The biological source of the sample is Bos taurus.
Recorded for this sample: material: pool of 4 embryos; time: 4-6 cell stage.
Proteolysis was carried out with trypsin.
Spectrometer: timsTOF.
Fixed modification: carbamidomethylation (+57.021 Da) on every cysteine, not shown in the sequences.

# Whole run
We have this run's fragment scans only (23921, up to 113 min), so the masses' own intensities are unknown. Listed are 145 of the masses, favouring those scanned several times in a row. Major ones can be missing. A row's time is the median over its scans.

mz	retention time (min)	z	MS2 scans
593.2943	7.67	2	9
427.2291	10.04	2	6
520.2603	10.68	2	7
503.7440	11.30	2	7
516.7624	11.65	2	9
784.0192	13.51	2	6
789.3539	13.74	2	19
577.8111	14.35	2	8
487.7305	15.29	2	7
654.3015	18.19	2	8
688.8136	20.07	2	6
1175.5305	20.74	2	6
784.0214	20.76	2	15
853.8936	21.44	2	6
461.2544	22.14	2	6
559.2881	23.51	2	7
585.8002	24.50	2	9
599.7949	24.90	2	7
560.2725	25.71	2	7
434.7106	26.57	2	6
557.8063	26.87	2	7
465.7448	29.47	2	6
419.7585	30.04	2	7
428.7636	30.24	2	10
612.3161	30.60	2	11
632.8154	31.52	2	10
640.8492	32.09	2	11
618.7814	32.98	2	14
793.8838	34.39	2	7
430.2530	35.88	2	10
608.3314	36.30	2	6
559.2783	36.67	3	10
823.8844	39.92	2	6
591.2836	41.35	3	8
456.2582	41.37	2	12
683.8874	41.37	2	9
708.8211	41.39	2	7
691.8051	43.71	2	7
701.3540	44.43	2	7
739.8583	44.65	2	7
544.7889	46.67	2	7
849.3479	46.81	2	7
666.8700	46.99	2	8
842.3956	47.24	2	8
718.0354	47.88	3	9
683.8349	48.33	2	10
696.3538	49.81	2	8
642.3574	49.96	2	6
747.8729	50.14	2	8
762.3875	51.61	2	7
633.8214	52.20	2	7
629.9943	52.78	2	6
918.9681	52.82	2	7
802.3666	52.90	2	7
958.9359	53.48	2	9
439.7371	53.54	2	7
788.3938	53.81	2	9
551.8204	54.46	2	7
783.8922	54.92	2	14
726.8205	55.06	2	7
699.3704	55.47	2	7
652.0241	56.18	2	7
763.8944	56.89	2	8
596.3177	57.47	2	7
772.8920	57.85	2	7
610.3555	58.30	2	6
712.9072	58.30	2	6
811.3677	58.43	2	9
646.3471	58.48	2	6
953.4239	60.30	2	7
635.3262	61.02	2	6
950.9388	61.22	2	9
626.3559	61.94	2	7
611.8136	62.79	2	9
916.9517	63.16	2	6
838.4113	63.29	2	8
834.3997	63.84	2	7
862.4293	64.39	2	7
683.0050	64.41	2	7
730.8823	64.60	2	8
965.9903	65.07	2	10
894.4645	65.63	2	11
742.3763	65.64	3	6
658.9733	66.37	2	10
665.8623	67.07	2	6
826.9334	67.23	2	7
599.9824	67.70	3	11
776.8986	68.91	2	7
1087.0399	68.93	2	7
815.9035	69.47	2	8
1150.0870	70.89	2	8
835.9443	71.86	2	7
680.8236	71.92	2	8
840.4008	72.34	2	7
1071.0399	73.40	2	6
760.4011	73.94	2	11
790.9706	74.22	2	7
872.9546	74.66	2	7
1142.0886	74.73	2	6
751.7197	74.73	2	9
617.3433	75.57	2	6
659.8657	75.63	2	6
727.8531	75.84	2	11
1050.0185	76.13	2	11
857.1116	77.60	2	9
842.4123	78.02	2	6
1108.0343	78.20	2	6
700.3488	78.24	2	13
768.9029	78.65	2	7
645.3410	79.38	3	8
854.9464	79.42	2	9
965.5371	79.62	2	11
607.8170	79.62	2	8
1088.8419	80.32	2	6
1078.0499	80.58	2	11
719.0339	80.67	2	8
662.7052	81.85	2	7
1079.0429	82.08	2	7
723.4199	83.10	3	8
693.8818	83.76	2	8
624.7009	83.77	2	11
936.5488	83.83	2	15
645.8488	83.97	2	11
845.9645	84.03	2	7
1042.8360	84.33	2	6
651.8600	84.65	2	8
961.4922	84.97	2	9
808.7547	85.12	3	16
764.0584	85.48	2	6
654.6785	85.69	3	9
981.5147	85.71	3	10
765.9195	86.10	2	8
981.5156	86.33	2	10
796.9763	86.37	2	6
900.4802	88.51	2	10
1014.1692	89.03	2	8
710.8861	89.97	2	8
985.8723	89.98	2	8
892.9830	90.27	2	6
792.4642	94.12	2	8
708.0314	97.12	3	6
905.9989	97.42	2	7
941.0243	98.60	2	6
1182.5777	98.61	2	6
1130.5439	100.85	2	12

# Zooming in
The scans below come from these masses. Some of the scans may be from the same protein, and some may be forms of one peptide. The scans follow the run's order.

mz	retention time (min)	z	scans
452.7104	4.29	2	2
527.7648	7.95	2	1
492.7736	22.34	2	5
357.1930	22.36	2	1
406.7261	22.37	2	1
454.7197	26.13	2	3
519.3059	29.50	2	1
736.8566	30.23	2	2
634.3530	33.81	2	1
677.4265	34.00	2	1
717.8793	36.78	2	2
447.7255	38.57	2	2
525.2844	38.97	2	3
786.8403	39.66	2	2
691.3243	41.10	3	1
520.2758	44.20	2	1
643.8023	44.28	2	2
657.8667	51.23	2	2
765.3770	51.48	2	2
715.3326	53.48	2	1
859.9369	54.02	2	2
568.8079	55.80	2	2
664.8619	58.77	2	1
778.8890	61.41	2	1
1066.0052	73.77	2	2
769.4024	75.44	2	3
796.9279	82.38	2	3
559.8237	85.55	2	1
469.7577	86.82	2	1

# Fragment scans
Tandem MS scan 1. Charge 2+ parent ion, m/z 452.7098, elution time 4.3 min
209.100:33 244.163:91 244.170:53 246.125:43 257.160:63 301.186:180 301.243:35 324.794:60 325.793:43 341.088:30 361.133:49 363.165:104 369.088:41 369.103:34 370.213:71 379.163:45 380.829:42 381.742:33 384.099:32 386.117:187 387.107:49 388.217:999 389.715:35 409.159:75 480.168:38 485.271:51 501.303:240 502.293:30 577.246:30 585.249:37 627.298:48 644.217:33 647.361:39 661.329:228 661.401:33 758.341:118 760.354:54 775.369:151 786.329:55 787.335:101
ID: ENCISGPK, probability 99%
From: Aurora kinase A (AURKA, Q2TA06)
Matched peaks:
- y4, 388.217
- y5, 501.303
- y6, 661.329
- b3-H2O, 386.117
- y3, 301.186
- y7, 775.369
- y7-NH3, 758.341
- y2, 244.163
- y4-H2O, 370.213

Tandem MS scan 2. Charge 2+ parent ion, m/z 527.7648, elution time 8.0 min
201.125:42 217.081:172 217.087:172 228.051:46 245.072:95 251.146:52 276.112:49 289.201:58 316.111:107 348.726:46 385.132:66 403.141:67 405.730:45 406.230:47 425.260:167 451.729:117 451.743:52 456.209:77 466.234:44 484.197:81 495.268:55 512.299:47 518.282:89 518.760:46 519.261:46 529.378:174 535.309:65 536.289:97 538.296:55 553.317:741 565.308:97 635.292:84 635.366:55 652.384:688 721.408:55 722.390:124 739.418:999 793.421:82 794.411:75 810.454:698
ID: DEASVQHIR, probability 99%
From: Tetratricopeptide repeat domain 19 (TTC19, A0AAA9SNM2)
Matched peaks:
- y6, 739.418
- y4, 553.317
- y7, 810.454
- y5, 652.384
- a2, 217.081
- y3, 425.260
- y6-NH3, 722.390
- b3, 316.111
- y4-NH3, 536.289
- b2, 245.072
- y7-NH3, 793.421
- b5-H2O, 484.197
- b4, 403.141
- b4-H2O, 385.132
- y4-H2O, 535.309
- y5-NH3, 635.366
- y6-H2O, 721.408
- y7++ M+1, 406.230
- precursor-H2O++ M+1, 519.261
- precursor-H2O++, 518.760
- y7++, 405.730

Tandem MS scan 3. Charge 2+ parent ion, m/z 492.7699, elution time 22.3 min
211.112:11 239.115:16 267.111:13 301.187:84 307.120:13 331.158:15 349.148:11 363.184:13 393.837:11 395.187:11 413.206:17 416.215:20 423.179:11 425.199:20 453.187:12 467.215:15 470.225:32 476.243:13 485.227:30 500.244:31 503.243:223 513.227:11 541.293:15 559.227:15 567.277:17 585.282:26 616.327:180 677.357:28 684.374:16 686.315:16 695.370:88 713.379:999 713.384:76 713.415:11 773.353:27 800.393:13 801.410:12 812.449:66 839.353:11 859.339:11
ID: TAVPLSDGPK, probability 99%
From: Aurora kinase A (AURKA, Q2TA06)
Matched peaks:
- y5, 503.243
- y6, 616.327
- y7-H2O, 695.370
- y3, 301.187
- y7, 713.384
- y8, 812.449
- PLSDG internal, 470.225
- y5-H2O, 485.227
- y4, 416.215
- PLSD internal, 413.206
- PLSDGP internal, 567.277

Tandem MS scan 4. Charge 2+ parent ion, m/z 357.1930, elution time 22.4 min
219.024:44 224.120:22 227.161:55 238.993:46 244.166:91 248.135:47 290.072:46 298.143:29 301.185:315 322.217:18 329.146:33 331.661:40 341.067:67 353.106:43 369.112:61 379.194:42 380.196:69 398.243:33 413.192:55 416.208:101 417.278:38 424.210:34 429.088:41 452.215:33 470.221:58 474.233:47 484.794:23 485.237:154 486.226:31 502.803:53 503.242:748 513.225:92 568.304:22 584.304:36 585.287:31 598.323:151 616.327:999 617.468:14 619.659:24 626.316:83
Against scan 3, this peptide measures about 271.15 Da lighter. The peaks in common include scan 3's y3, y4, y5 and y6.
ID: PLSDGPK, probability 99%
From: Aurora kinase A (AURKA, Q2TA06)
Matched peaks:
- y6, 616.327
- y5, 503.242
- y3, 301.185
- y5-H2O, 485.237
- y4, 416.208
- y2, 244.166
- b5, 470.221
- b5-H2O, 452.215

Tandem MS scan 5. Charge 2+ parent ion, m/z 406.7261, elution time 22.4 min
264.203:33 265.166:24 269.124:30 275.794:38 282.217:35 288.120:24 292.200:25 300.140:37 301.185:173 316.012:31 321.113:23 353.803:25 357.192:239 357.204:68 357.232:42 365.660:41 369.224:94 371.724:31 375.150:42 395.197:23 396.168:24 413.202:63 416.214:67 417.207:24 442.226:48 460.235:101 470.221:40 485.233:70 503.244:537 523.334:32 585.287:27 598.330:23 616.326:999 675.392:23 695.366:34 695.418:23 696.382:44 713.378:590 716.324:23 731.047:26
Against scan 4, the neutral mass is about 99.07 Da heavier. Shared peaks include scan 4's y3, y4, y5 and y6.
ID: VPLSDGPK, probability 99%
From: Aurora kinase A (AURKA, Q2TA06)
Matched peaks:
- y6, 616.326
- y7, 713.378
- y5, 503.244
- y7++, 357.192
- y3, 301.185
- y5-H2O, 485.233
- y4, 416.214
- PLSD internal, 413.202
- PLSDG internal, 470.221
- a3, 282.217
- y7-H2O, 695.366
- b3-H2O, 292.200

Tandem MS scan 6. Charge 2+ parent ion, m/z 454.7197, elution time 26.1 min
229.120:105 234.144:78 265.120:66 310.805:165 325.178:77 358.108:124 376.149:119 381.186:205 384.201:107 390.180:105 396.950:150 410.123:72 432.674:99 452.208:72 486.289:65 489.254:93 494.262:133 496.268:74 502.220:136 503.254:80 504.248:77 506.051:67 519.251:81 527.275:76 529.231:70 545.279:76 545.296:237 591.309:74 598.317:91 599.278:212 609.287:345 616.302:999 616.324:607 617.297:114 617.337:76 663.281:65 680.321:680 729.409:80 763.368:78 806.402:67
ID: DLADLM(+15.99)SK, probability 99%
From: NLR family pyrin domain containing 14 (NLRP14, A0A3Q1LRH3)
Matched peaks:
- y6, 680.321
- y6-CH4SO, 616.324
- y5, 609.287
- y3, 381.186
- y4, 494.262
- DLM(+15.99) internal, 376.149
- b2, 229.120
- y7-CH4SO, 729.409
- y2, 234.144

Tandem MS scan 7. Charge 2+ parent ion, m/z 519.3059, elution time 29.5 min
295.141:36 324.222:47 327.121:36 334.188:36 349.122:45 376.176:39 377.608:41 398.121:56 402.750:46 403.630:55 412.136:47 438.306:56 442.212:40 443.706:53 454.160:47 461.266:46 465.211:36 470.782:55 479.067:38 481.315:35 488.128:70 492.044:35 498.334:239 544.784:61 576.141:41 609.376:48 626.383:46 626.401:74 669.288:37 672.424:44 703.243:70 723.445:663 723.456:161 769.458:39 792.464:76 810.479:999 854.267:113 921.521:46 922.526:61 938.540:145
ID: VQSPQPLLR, probability 99%
From: Prenylcysteine oxidase 1-like (PCYOX1L, Q0P5H1)
Matched peaks:
- y7, 810.479
- y4, 498.334
- y6, 723.456
- y8, 938.540
- y7-H2O, 792.464
- y5, 626.401
- y5-NH3, 609.376
- y8-NH3++, 461.266
- y8-NH3, 921.521
- y4-NH3, 481.315

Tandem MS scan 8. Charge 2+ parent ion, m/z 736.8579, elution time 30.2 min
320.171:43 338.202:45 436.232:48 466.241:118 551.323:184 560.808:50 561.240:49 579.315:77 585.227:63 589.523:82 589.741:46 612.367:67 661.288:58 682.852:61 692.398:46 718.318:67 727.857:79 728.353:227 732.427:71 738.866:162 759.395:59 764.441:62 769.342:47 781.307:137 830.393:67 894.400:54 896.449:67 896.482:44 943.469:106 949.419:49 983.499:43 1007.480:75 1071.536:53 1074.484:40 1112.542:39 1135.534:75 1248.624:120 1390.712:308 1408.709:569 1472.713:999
ID: HSIQLLGM(+15.99)SEDAR, probability 99%
From: NLR family pyrin domain containing 14 (NLRP14, A0A3Q1LRH3)
Matched peaks:
- precursor, 1472.713
- precursor-NH3++, 728.353
- y7, 781.307
- y11, 1248.624
- b4, 466.241
- precursor-H2O++, 727.857
- b5, 579.315
- y9, 1007.480
- y10, 1135.534
- y8, 894.400
- y10-CH4SO, 1071.536
- b6, 692.398
- b3-H2O, 320.171
- b9, 983.499
- b10, 1112.542

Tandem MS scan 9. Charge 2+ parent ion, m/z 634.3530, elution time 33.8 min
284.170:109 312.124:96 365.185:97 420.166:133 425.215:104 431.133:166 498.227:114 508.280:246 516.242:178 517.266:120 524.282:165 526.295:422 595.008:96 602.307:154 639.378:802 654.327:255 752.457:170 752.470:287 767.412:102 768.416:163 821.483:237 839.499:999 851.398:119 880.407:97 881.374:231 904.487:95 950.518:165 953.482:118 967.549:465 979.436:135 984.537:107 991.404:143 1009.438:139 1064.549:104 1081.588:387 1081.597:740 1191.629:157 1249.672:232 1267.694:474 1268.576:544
ID: SVNQSLLELHK, probability 99%
From: Ferritin heavy chain (FTH1, O46414)
Matched peaks:
- y7, 839.499
- y5, 639.378
- y9, 1081.597
- precursor, 1267.694
- y8, 967.549
- y4, 526.295
- y6, 752.470
- y4-H2O, 508.280
- y7-H2O, 821.483
- b5, 516.242
- y8-NH3, 950.518
- b5-H2O, 498.227
- y2, 284.170
- b9, 984.537

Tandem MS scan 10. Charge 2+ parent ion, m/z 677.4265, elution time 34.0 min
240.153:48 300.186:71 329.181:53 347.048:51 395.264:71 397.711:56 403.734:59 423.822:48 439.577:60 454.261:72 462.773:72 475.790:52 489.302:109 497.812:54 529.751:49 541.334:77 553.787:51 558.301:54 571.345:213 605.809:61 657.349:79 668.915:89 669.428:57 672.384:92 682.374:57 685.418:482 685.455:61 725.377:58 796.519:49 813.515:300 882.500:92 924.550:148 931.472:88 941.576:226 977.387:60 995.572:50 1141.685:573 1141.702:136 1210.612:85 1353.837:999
ID: LVSIQKPVQTLK, probability 99%
From: Aurora kinase A (AURKA, Q2TA06)
Matched peaks:
- precursor, 1353.837
- y6, 685.418
- y7, 813.515
- y8, 941.576
- y10++, 571.345
- y8-NH3, 924.550
- y10, 1141.702
- y4, 489.302
- precursor-NH3++, 668.915
- b5, 541.334
- y8-NH3++, 462.773
- b3, 300.186
- b4-H2O, 395.264
- b6, 669.428
- SIQ internal, 329.181

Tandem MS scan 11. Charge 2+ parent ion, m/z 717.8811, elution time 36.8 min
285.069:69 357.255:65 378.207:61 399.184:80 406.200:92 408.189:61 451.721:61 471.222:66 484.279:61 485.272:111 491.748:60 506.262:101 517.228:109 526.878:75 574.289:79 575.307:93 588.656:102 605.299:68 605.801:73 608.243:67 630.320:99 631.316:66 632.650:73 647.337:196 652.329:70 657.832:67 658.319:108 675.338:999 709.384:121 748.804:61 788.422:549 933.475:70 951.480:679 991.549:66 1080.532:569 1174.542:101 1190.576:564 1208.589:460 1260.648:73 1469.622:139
ID: ILQEYITQQGNK, probability 99%
From: AP-1 complex subunit mu-2 (AP1M2, Q3SYW1)
Matched peaks:
- y6, 675.338
- y8, 951.480
- y9, 1080.532
- y10-H2O, 1190.576
- y7, 788.422
- y10, 1208.589
- b5, 647.337
- precursor-NH3++, 709.384
- y6-NH3, 658.319
- YITQ internal, 506.262
- b5-NH3, 630.320
- y5, 574.289
- y11-H2O++, 652.329
- y8-H2O, 933.475
- b4, 484.279

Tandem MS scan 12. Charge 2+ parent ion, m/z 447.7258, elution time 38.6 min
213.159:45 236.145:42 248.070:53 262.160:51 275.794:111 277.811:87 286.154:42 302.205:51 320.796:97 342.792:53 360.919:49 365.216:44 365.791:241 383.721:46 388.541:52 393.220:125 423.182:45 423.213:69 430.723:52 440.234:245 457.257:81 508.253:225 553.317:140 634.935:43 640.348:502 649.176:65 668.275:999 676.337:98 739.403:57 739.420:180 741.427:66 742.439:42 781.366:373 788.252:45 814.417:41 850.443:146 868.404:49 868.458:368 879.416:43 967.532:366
ID: LLCDAFR, probability 99%
From: NLR family pyrin domain containing 14 (NLRP14, A0A3Q1LRH3)
Matched peaks:
- y5, 668.275
- y6, 781.366
- y4, 508.253
- y3, 393.220

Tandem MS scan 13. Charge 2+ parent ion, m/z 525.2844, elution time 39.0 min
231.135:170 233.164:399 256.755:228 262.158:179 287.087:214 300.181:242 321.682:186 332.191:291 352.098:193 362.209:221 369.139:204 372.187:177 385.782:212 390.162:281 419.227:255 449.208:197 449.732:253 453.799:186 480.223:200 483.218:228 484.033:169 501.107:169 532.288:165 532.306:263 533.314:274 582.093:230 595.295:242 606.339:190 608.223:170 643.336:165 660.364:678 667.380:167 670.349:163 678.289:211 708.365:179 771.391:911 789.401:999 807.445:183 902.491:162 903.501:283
ID: FLEQLSGAGK, probability 99%
From: ATP-dependent 6-phosphofructokinase (PFKP, E1BCW3)
Matched peaks:
- y8, 789.401
- y8-H2O, 771.391
- y7, 660.364
- a2, 233.164
- y4, 332.191
- y6, 532.306
- y5, 419.227
- a3, 362.209
- y7-H2O++, 321.682
- b3-H2O, 372.187
- y7-NH3, 643.336
- y9, 902.491

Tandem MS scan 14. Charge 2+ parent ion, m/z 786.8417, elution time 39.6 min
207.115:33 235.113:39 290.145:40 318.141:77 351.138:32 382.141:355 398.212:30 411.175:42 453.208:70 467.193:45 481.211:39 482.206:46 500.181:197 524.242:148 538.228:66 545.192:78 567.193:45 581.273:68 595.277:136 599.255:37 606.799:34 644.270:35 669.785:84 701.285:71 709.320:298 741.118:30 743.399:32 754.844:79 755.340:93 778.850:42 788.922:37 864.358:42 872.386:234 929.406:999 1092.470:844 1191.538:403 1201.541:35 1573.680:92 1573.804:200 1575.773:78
ID: YAM(+15.99)VYGYNAAYDR, probability 99%
From: Matrix Gla protein (MGP, P07507)
Matched peaks:
- y8, 929.406
- y9, 1092.470
- y10, 1191.538
- b3, 382.141
- y6, 709.320
- y7, 872.386
- y4, 524.242
- y5, 595.277
- precursor-CH4SO++ M+1, 755.340
- y11++, 669.785
- precursor-CH4SO++, 754.844
- b3-CH4SO, 318.141
- b6, 701.285
- y3, 453.208
- y9-NH3++, 538.228
- M(+15.99)VYG internal, 467.193
- b7, 864.358
- y2, 290.145
- b4, 481.211
- b5, 644.270
- a2, 207.115

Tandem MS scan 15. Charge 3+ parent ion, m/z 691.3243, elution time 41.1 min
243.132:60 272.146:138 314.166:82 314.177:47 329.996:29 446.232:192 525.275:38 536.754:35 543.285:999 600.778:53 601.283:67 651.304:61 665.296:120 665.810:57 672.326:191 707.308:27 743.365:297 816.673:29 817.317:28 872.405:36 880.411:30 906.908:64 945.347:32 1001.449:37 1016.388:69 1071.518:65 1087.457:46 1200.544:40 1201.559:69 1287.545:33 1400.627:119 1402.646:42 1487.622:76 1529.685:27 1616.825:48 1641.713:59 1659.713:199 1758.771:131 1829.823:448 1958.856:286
ID: LEAVTAHSFDEEAEPPSSR, probability 99%
From: Oxysterol-binding protein (OSBPL1A, A0A3Q1MG93)
Matched peaks:
- y5, 543.285
- y17, 1829.823
- y7, 743.365
- y18, 1958.856
- y15, 1659.713
- y4, 446.232
- y6, 672.326
- y5++, 272.146
- y16, 1758.771
- b12++, 665.296
- b13, 1400.627
- b3, 314.166
- y13, 1487.622
- b11++ M+1, 601.283
- b10, 1071.518
- y17-NH3++, 906.908
- b2, 243.132
- y15-H2O, 1641.713
- b11++, 600.778
- b11, 1200.544
- y5-H2O, 525.275
- y9, 1001.449
- y8, 872.405
- b14, 1529.685

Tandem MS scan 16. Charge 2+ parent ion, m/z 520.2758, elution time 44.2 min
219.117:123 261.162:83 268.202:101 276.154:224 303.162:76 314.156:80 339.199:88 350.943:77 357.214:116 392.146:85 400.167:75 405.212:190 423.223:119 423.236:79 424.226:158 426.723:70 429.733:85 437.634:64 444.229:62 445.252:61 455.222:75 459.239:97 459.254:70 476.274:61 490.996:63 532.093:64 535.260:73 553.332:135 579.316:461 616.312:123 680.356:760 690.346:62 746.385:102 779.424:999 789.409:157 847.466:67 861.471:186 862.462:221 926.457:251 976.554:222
ID: LM(+15.99)VTGVFEK, probability 99%
From: NLR family pyrin domain containing 14 (NLRP14, A0A3Q1LRH3)
Matched peaks:
- y7, 779.424
- y6, 680.356
- y5, 579.316
- y8, 926.457
- y2, 276.154
- y8-CH4SO, 862.462
- y3-H2O, 405.212
- b6-CH4SO, 553.332
- y3, 423.223
- VTGV internal, 357.214
- b7-H2O, 746.385
- y8-NH3++, 455.222

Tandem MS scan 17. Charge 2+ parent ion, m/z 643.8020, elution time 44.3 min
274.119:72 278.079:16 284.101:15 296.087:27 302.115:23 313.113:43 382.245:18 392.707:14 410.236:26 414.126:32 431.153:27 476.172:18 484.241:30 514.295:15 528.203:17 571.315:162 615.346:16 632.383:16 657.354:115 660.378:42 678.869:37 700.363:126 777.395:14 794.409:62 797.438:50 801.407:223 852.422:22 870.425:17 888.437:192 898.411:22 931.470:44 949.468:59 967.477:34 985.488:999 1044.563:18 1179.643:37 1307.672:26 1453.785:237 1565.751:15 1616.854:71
ID: DWPSTEGPIER, probability 99%
From: NLR family pyrin domain containing 14 (NLRP14, A0A3Q1LRH3)
Matched peaks:
- y9, 985.488
- y7, 801.407
- y8, 888.437
- y5, 571.315
- y6, 700.363
- a2, 274.119
- y9-H2O, 967.477
- y9-H2O++, 484.241
- b2, 302.115
- y8-H2O, 870.425
- b2-H2O, 284.101
- y4, 514.295

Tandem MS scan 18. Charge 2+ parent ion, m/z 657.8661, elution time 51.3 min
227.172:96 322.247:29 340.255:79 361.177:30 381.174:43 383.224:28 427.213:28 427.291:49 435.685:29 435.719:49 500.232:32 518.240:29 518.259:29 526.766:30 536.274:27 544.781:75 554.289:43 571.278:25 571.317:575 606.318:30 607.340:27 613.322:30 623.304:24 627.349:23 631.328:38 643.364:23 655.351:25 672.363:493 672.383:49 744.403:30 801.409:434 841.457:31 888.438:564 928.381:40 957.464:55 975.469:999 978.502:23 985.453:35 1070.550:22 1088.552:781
ID: LLLSSETPIEGR, probability 99%
From: Adipocyte plasma membrane-associated protein (APMAP, Q3T0E5)
Matched peaks:
- y9, 975.469
- y10, 1088.552
- y5, 571.317
- y8, 888.438
- y6, 672.363
- y7, 801.409
- b2, 227.172
- b3, 340.255
- y10++, 544.781
- y9-H2O, 957.464
- y8-H2O++, 435.719
- b4, 427.291
- y5-NH3, 554.289
- b8, 841.457
- y3, 361.177
- b7, 744.403
- b3-H2O, 322.247
- y10-NH3++, 536.274
- y6-NH3, 655.351
- b6, 643.364
- y10-H2O, 1070.550

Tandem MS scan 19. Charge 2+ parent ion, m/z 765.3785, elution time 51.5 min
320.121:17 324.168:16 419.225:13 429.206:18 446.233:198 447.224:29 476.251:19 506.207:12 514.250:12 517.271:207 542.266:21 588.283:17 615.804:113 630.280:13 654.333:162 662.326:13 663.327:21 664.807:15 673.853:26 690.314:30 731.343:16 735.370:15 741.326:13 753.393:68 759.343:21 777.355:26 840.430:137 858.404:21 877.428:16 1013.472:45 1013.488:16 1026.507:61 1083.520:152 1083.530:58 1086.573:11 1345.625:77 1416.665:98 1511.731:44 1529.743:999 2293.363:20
ID: IADFGWSVHAPSSR, probability 99%
From: Aurora kinase A (AURKA, Q2TA06)
Matched peaks:
- precursor, 1529.743
- y5, 517.271
- y4, 446.233
- y6, 654.333
- y8, 840.430
- y11++, 615.804
- y13, 1416.665
- y12, 1345.625
- y7, 753.393
- y9, 1026.507
- y10, 1083.530
- b6, 690.314
- b4, 447.224
- b7, 777.355
- y10++, 542.266
- b8-H2O, 858.404
- b7-H2O, 759.343
- b4-H2O, 429.206
- DFG internal, 320.121
- b9, 1013.488
- SVH internal, 324.168
- y12-NH3++, 664.807
- a4, 419.225
- a6, 662.326

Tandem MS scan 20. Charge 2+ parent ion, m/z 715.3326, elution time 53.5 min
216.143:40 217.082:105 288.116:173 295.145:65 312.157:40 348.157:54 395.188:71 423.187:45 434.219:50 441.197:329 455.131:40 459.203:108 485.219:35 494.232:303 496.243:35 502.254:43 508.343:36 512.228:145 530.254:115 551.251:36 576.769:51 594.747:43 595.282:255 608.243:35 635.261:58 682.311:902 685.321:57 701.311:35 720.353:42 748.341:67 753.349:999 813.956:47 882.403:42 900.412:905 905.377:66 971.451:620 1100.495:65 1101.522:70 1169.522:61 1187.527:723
ID: EISEAFASTGFDR, probability 99%
From: BCL2 like 13 (BCL2L13, A0AAA9SC71)
Matched peaks:
- y7, 753.349
- y8, 900.412
- y6, 682.311
- y11, 1187.527
- y9, 971.451
- b4-H2O, 441.197
- y4, 494.232
- y5, 595.282
- SEA internal, 288.116
- b5-H2O, 512.228
- b4, 459.203
- SE internal, 217.082
- b7, 748.341
- y10, 1100.495
- y11-H2O, 1169.522
- a7, 720.353
- y8-H2O, 882.403
- b3-H2O, 312.157

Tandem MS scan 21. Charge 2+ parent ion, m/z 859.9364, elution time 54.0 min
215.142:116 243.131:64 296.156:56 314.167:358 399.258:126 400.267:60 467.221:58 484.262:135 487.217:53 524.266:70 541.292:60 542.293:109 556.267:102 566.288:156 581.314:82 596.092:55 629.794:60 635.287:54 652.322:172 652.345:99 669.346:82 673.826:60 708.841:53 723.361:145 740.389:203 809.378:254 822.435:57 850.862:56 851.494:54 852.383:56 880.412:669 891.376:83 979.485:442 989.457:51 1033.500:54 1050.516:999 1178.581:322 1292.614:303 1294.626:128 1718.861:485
ID: IEAINQAVANEYEVR, probability 99%
From: Family with sequence similarity 98 member A (FAM98A, F1N0S9)
Matched peaks:
- y9, 1050.516
- y7, 880.412
- precursor, 1718.861
- y8, 979.485
- b3, 314.167
- y10, 1178.581
- y11, 1292.614
- y6, 809.378
- b7, 740.389
- b6-NH3, 652.322
- y4, 566.288
- b7-NH3, 723.361
- a2, 215.142
- b6, 669.346
- b5-NH3, 524.266
- b2, 243.131
- b5, 541.292
- b8-NH3, 822.435
- b3-H2O, 296.156
- y9-NH3, 1033.500

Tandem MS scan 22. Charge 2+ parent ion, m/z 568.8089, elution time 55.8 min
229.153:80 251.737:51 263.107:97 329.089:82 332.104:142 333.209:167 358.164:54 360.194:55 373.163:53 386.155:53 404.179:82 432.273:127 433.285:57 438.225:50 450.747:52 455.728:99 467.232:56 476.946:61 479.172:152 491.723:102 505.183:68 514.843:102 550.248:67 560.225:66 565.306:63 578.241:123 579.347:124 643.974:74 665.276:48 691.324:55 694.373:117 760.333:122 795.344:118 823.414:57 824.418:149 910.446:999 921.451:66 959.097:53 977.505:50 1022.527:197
ID: LLSEDFVSVK, probability 99%
From: Spermatogenesis-associated protein 20 (SPATA20, A4FV36)
Matched peaks:
- y8, 910.446
- y3, 333.209
- SEDF internal, 479.172
- SED internal, 332.104
- y5, 579.347
- y6, 694.373
- y8++, 455.728
- y2-NH3, 229.153
- y7, 823.414

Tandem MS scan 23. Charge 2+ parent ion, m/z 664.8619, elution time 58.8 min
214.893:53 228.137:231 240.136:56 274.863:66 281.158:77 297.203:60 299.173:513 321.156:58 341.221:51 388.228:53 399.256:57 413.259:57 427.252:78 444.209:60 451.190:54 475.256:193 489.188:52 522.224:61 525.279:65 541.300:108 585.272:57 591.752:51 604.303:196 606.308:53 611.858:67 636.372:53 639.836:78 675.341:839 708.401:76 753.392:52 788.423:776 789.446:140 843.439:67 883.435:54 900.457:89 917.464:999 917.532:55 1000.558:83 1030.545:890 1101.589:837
ID: NLALELAESNVR, probability 99%
From: Dehydrogenase/reductase SDR family member 4 (DHRS4, Q8SPU8)
Matched peaks:
- y8, 917.464
- y9, 1030.545
- y6, 675.341
- y10, 1101.589
- y7, 788.423
- b3, 299.173
- b2, 228.137
- y5, 604.303
- y4, 475.256
- b5, 541.300
- LALE internal, 427.252
- b3-H2O, 281.158
- b7-NH3, 708.401
- y3, 388.228
- b6-H2O, 636.372

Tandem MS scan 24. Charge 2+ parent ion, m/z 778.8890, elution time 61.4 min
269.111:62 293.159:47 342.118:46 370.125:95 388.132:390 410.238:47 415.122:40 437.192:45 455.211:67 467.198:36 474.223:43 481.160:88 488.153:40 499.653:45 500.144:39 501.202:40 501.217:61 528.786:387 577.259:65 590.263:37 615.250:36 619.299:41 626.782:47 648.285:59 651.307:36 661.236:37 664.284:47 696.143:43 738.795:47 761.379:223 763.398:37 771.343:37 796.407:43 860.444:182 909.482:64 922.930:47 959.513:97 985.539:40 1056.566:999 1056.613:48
ID: EEEIPVVIAASEDR, probability 99%
From: Glycosyltransferase 8 domain-containing protein 1 (GLT8D1, Q5E9E7)
Matched peaks:
- y10, 1056.566
- b3, 388.132
- y10++, 528.786
- y7, 761.379
- y8, 860.444
- y9, 959.513
- b3-H2O, 370.125
- y5, 577.259
- b8, 909.482
- b4, 501.217
- b7, 796.407

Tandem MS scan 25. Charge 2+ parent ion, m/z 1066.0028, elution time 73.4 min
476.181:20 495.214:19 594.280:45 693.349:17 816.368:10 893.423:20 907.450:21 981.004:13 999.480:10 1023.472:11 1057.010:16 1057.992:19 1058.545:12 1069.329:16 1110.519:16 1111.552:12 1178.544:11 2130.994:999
ID: DELHVVEAEAMNYEGSPIK, probability 90%
From: Nucleophosmin (NPM1, Q3T160)
Matched peaks:
- b5, 594.280
- y8, 907.450
- b8, 893.423
- b4, 495.214
- b6, 693.349
- y18-H2O++, 999.480

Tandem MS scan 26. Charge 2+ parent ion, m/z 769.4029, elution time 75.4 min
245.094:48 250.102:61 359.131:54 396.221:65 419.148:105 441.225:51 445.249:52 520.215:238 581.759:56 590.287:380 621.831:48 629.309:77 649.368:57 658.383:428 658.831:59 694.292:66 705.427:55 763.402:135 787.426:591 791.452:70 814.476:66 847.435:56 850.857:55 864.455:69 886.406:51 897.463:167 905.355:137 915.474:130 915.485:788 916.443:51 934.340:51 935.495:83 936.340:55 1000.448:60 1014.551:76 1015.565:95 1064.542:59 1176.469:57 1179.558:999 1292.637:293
ID: no peptide assigned

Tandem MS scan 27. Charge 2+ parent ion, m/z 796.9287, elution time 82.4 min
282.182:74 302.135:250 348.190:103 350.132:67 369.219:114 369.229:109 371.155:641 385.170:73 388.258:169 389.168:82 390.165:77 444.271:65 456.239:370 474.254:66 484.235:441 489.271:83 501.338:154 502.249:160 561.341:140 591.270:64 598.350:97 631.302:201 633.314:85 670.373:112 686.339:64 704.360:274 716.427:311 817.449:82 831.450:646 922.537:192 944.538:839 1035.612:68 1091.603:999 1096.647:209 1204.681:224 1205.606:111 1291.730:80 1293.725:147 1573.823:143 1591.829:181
ID: SDVSIFLDTNILQK, probability 99%
From: NLR family pyrin domain containing 14 (NLRP14, A0A3Q1LRH3)
Matched peaks:
- y9, 1091.603
- y8, 944.538
- y7, 831.450
- b4-H2O, 371.155
- b5-H2O, 484.235
- y6, 716.427
- b3, 302.135
- y10, 1204.681
- b6-H2O, 631.302
- y3, 388.258
- b5, 502.249
- y4, 501.338
- b11, 1205.606
- SIF internal, 348.190
- y5-NH3, 598.350
- IFLD internal, 489.271
- b4, 389.168
- y11, 1291.730
- a5, 474.254

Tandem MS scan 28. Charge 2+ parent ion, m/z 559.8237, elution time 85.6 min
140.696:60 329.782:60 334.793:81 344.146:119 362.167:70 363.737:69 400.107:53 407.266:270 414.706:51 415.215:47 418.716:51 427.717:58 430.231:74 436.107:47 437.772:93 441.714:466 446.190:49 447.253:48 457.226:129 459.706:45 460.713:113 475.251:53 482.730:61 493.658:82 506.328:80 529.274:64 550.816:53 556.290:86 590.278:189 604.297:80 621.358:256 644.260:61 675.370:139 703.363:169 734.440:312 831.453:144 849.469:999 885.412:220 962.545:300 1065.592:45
ID: GVIDLDVFLK, probability 99%
From: Tumor susceptibility 101 (TSG101, A0AAA9SNC1)
Matched peaks:
- y7, 849.469
- y6, 734.440
- y8, 962.545
- y3, 407.266
- y5, 621.358
- y7-H2O, 831.453
- IDLD internal, 457.226
- DLD internal, 344.146
- y4, 506.328
- DVF internal, 362.167
- LDVF internal, 475.251
- precursor-H2O++, 550.816

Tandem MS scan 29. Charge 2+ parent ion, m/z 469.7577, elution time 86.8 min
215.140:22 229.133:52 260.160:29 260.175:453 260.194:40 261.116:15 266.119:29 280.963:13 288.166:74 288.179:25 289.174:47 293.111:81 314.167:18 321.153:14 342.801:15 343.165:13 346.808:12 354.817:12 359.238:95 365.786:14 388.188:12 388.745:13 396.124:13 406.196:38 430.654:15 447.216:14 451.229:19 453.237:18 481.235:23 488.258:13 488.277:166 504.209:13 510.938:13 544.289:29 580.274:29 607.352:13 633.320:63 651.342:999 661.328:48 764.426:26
ID: EALHELAR, probability 90%
From: Endothelin converting enzyme like 1 (ECEL1, A0AAA9U1T2)
Matched peaks:
- y4, 488.277
- y3, 359.238
- y2-NH3, 229.133
- b5, 580.274
- b4, 451.229
- b3, 314.167

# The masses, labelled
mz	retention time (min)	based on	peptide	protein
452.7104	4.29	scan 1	ENCISGPK	AURKA
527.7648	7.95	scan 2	DEASVQHIR	TTC19
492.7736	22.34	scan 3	TAVPLSDGPK	AURKA
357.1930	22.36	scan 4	PLSDGPK	AURKA
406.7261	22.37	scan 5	VPLSDGPK	AURKA
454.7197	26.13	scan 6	DLADLM(+15.99)SK	NLRP14
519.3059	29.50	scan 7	VQSPQPLLR	PCYOX1L
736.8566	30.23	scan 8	HSIQLLGM(+15.99)SEDAR	NLRP14
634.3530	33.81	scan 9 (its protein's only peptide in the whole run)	SVNQSLLELHK	FTH1 (rests on one peptide)
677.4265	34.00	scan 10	LVSIQKPVQTLK	AURKA
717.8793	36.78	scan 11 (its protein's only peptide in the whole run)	ILQEYITQQGNK	AP1M2 (rests on one peptide)
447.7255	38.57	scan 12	LLCDAFR	NLRP14
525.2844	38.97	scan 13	FLEQLSGAGK	PFKP
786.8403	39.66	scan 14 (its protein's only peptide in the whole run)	YAM(+15.99)VYGYNAAYDR	MGP (rests on one peptide)
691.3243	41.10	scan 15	LEAVTAHSFDEEAEPPSSR	OSBPL1A
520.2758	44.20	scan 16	LM(+15.99)VTGVFEK	NLRP14
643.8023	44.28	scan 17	DWPSTEGPIER	NLRP14
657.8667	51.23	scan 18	LLLSSETPIEGR	APMAP
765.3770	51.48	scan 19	IADFGWSVHAPSSR	AURKA
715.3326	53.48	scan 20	EISEAFASTGFDR	BCL2L13
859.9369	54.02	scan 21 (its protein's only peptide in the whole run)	IEAINQAVANEYEVR	FAM98A (rests on one peptide)
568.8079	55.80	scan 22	LLSEDFVSVK	SPATA20
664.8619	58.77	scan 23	NLALELAESNVR	DHRS4
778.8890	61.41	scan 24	EEEIPVVIAASEDR	GLT8D1
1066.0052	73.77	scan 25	DELHVVEAEAMNYEGSPIK	NPM1
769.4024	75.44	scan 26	unknown	-
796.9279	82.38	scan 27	SDVSIFLDTNILQK	NLRP14
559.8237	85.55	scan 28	GVIDLDVFLK	TSG101
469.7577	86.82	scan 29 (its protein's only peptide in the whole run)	EALHELAR	ECEL1 (rests on one peptide)

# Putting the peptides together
- Scans 1, 3, 4, 5, 10 and 19: 6 peptides of Aurora kinase A (AURKA, Q2TA06). These scans cover residues 6-23, 64-75 and 272-285 of its 402 residues.
- Scans 6, 8, 12, 16, 17 and 27: 6 peptides of NLR family pyrin domain containing 14 (NLRP14, A0A3Q1LRH3). These scans cover residues 58-65, 237-247, 324-336, 456-469, 634-642 and 922-928 of its 1096 residues.